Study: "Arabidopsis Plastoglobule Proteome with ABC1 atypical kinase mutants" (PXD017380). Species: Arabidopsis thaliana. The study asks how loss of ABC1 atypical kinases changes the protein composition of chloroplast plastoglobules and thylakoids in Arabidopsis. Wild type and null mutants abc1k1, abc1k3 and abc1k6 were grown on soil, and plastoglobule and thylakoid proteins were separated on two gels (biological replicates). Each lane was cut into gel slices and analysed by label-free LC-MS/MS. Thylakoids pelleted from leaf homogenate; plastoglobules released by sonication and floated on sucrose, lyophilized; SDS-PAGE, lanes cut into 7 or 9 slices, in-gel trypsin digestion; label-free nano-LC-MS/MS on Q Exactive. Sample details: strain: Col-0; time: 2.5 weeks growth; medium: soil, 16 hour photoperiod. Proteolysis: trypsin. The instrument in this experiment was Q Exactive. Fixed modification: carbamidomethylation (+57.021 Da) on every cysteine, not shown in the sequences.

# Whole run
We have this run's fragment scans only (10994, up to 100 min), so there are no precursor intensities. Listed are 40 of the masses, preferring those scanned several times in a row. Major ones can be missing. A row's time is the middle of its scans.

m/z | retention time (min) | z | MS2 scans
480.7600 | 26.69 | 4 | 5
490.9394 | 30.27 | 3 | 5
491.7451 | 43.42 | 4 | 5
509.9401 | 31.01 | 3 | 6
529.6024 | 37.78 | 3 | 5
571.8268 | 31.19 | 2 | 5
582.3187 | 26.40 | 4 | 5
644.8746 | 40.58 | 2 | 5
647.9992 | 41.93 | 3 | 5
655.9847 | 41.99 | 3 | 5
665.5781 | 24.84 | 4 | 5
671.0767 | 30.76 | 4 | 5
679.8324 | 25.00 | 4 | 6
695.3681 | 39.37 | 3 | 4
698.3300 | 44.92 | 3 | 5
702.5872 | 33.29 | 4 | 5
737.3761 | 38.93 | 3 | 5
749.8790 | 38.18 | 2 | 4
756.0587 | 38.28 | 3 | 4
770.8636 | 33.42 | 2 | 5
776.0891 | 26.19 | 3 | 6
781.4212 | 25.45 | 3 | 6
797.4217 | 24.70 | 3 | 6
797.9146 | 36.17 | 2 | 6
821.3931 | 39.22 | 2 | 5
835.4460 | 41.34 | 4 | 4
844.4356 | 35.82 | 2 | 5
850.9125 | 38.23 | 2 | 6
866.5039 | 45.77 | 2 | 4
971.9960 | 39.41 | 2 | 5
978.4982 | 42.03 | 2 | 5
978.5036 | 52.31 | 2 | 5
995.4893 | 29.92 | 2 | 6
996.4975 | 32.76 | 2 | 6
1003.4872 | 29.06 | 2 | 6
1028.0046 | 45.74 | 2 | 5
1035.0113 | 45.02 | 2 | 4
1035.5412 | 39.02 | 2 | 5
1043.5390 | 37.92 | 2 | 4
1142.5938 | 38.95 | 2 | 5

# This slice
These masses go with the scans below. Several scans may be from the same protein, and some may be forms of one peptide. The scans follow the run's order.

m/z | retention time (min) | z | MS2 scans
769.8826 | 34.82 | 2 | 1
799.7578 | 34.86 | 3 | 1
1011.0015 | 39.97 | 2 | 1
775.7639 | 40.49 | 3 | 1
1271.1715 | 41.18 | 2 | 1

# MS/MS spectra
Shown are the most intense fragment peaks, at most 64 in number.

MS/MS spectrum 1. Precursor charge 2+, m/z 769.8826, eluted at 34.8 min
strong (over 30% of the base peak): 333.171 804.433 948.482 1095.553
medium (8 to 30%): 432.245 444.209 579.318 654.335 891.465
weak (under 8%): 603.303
Ion assignments: 333.171 [y3] | 432.245 [y4] | 579.318 [y5] | 804.433 [y7] | 891.465 [y8] | 948.482 [y9] | 1095.553 [y10] | 444.209 [b4] | 603.303 [y11-H2O++]
Candidates:
* SLDQFGSPQFVADK - 99%

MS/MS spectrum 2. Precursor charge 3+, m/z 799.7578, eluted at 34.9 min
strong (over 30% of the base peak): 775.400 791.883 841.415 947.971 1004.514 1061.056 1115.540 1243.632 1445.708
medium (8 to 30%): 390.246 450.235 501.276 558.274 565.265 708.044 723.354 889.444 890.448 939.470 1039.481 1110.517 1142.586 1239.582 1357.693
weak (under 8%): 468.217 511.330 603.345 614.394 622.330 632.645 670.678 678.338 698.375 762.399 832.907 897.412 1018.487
Ion assignments: 450.235 [y4] | 565.265 [y5] | 678.338 [y6] | 775.400 [y7] | 889.444 [y8] | 1018.487 [y9] | 1115.540 [y10] | 558.274 [y10++] | 1243.632 [y11] | 1445.708 [y13] | 723.354 [y13++] | 791.883 [y14++] | 841.415 [y15++] | 947.971 [y17++] | 1004.514 [y18++] | 1061.056 [y19++] | 1142.586 [y20++] | 390.246 [b3] | 832.907 [y15-NH3++] | 939.470 [y17-NH3++]
Candidates:
* LYLLNVVHSDKPENPLDSSTR - 99%

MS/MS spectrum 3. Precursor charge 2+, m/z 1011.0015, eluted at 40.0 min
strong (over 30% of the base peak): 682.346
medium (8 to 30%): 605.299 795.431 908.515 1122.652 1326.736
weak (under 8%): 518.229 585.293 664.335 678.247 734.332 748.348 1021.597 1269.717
Ion assignments: 585.293 [y5] | 682.346 [y6] | 795.431 [y7] | 908.515 [y8] | 1021.597 [y9] | 1122.652 [y10] | 1269.717 [y11] | 1326.736 [y12] | 664.335 [y6-H2O] | 678.247 [b6-NH3]
Candidates:
* YTDSNNGFTLLIPSSYTK - 90%

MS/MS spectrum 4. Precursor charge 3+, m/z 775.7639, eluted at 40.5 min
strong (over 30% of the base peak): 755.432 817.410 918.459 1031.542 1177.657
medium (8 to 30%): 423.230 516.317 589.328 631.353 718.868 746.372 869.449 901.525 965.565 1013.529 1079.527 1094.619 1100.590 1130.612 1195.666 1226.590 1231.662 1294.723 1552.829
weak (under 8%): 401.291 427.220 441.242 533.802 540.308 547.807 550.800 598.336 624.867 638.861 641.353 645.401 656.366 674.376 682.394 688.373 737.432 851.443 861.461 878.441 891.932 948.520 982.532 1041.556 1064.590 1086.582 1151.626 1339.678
Ion assignments: 401.291 [y3] | 516.317 [y4] | 746.372 [y6] | 817.410 [y7] | 918.459 [y8] | 1031.542 [y9] | 1130.612 [y10] | 1231.662 [y11] | 656.366 [b6] | 755.432 [b7] | 965.565 [b9] | 1094.619 [b10] | 547.807 [b10++] | 1195.666 [b11] | 598.336 [b11++] | 1294.723 [b12] | 1013.529 [y9-H2O] | 1552.829 [y14-H2O] | 1177.657 [b11-H2O] | 589.328 [b11-H2O++] | 638.861 [b12-H2O++] | 427.220 [int(PESI)] | 540.308 [int(PLETV)]
Candidates:
* TKPESIVPLETVLTADDDIIR - 99%

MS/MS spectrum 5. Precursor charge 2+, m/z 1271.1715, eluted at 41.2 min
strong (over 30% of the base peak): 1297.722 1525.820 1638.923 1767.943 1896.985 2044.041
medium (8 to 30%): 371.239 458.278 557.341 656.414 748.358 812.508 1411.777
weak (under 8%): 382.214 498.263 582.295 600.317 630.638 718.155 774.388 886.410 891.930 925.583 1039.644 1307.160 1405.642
Ion assignments: 371.239 [y3] | 458.278 [y4] | 557.341 [y5] | 656.414 [y6] | 812.508 [y8] | 925.583 [y9] | 1039.644 [y10] | 1297.722 [y13] | 1411.777 [y14] | 1525.820 [y15] | 1638.923 [y16] | 1767.943 [y17] | 1896.985 [y18] | 2044.041 [y19] | 498.263 [b6] | 774.388 [b8] | 886.410 [b9-NH3]
Candidates:
* AGANALFEELNNGSNNIGVVVSPVR - 90%

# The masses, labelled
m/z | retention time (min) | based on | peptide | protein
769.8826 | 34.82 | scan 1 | SLDQFGSPQFVADK | PPD2
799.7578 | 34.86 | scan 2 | LYLLNVVHSDKPENPLDSSTR | PPD2
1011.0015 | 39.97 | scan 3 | YTDSNNGFTLLIPSSYTK | PPD2
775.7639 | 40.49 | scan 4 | TKPESIVPLETVLTADDDIIR | RPS6
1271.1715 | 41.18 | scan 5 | AGANALFEELNNGSNNIGVVVSPVR | PPD2

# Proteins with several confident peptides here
- Scans 1, 2, 3 and 5: 4 peptides of PsbP domain-containing protein 2, chloroplastic (PPD2, Q8VY52). These scans cover residues 78-95, 99-123, 126-139 and 196-216 of its 232 residues.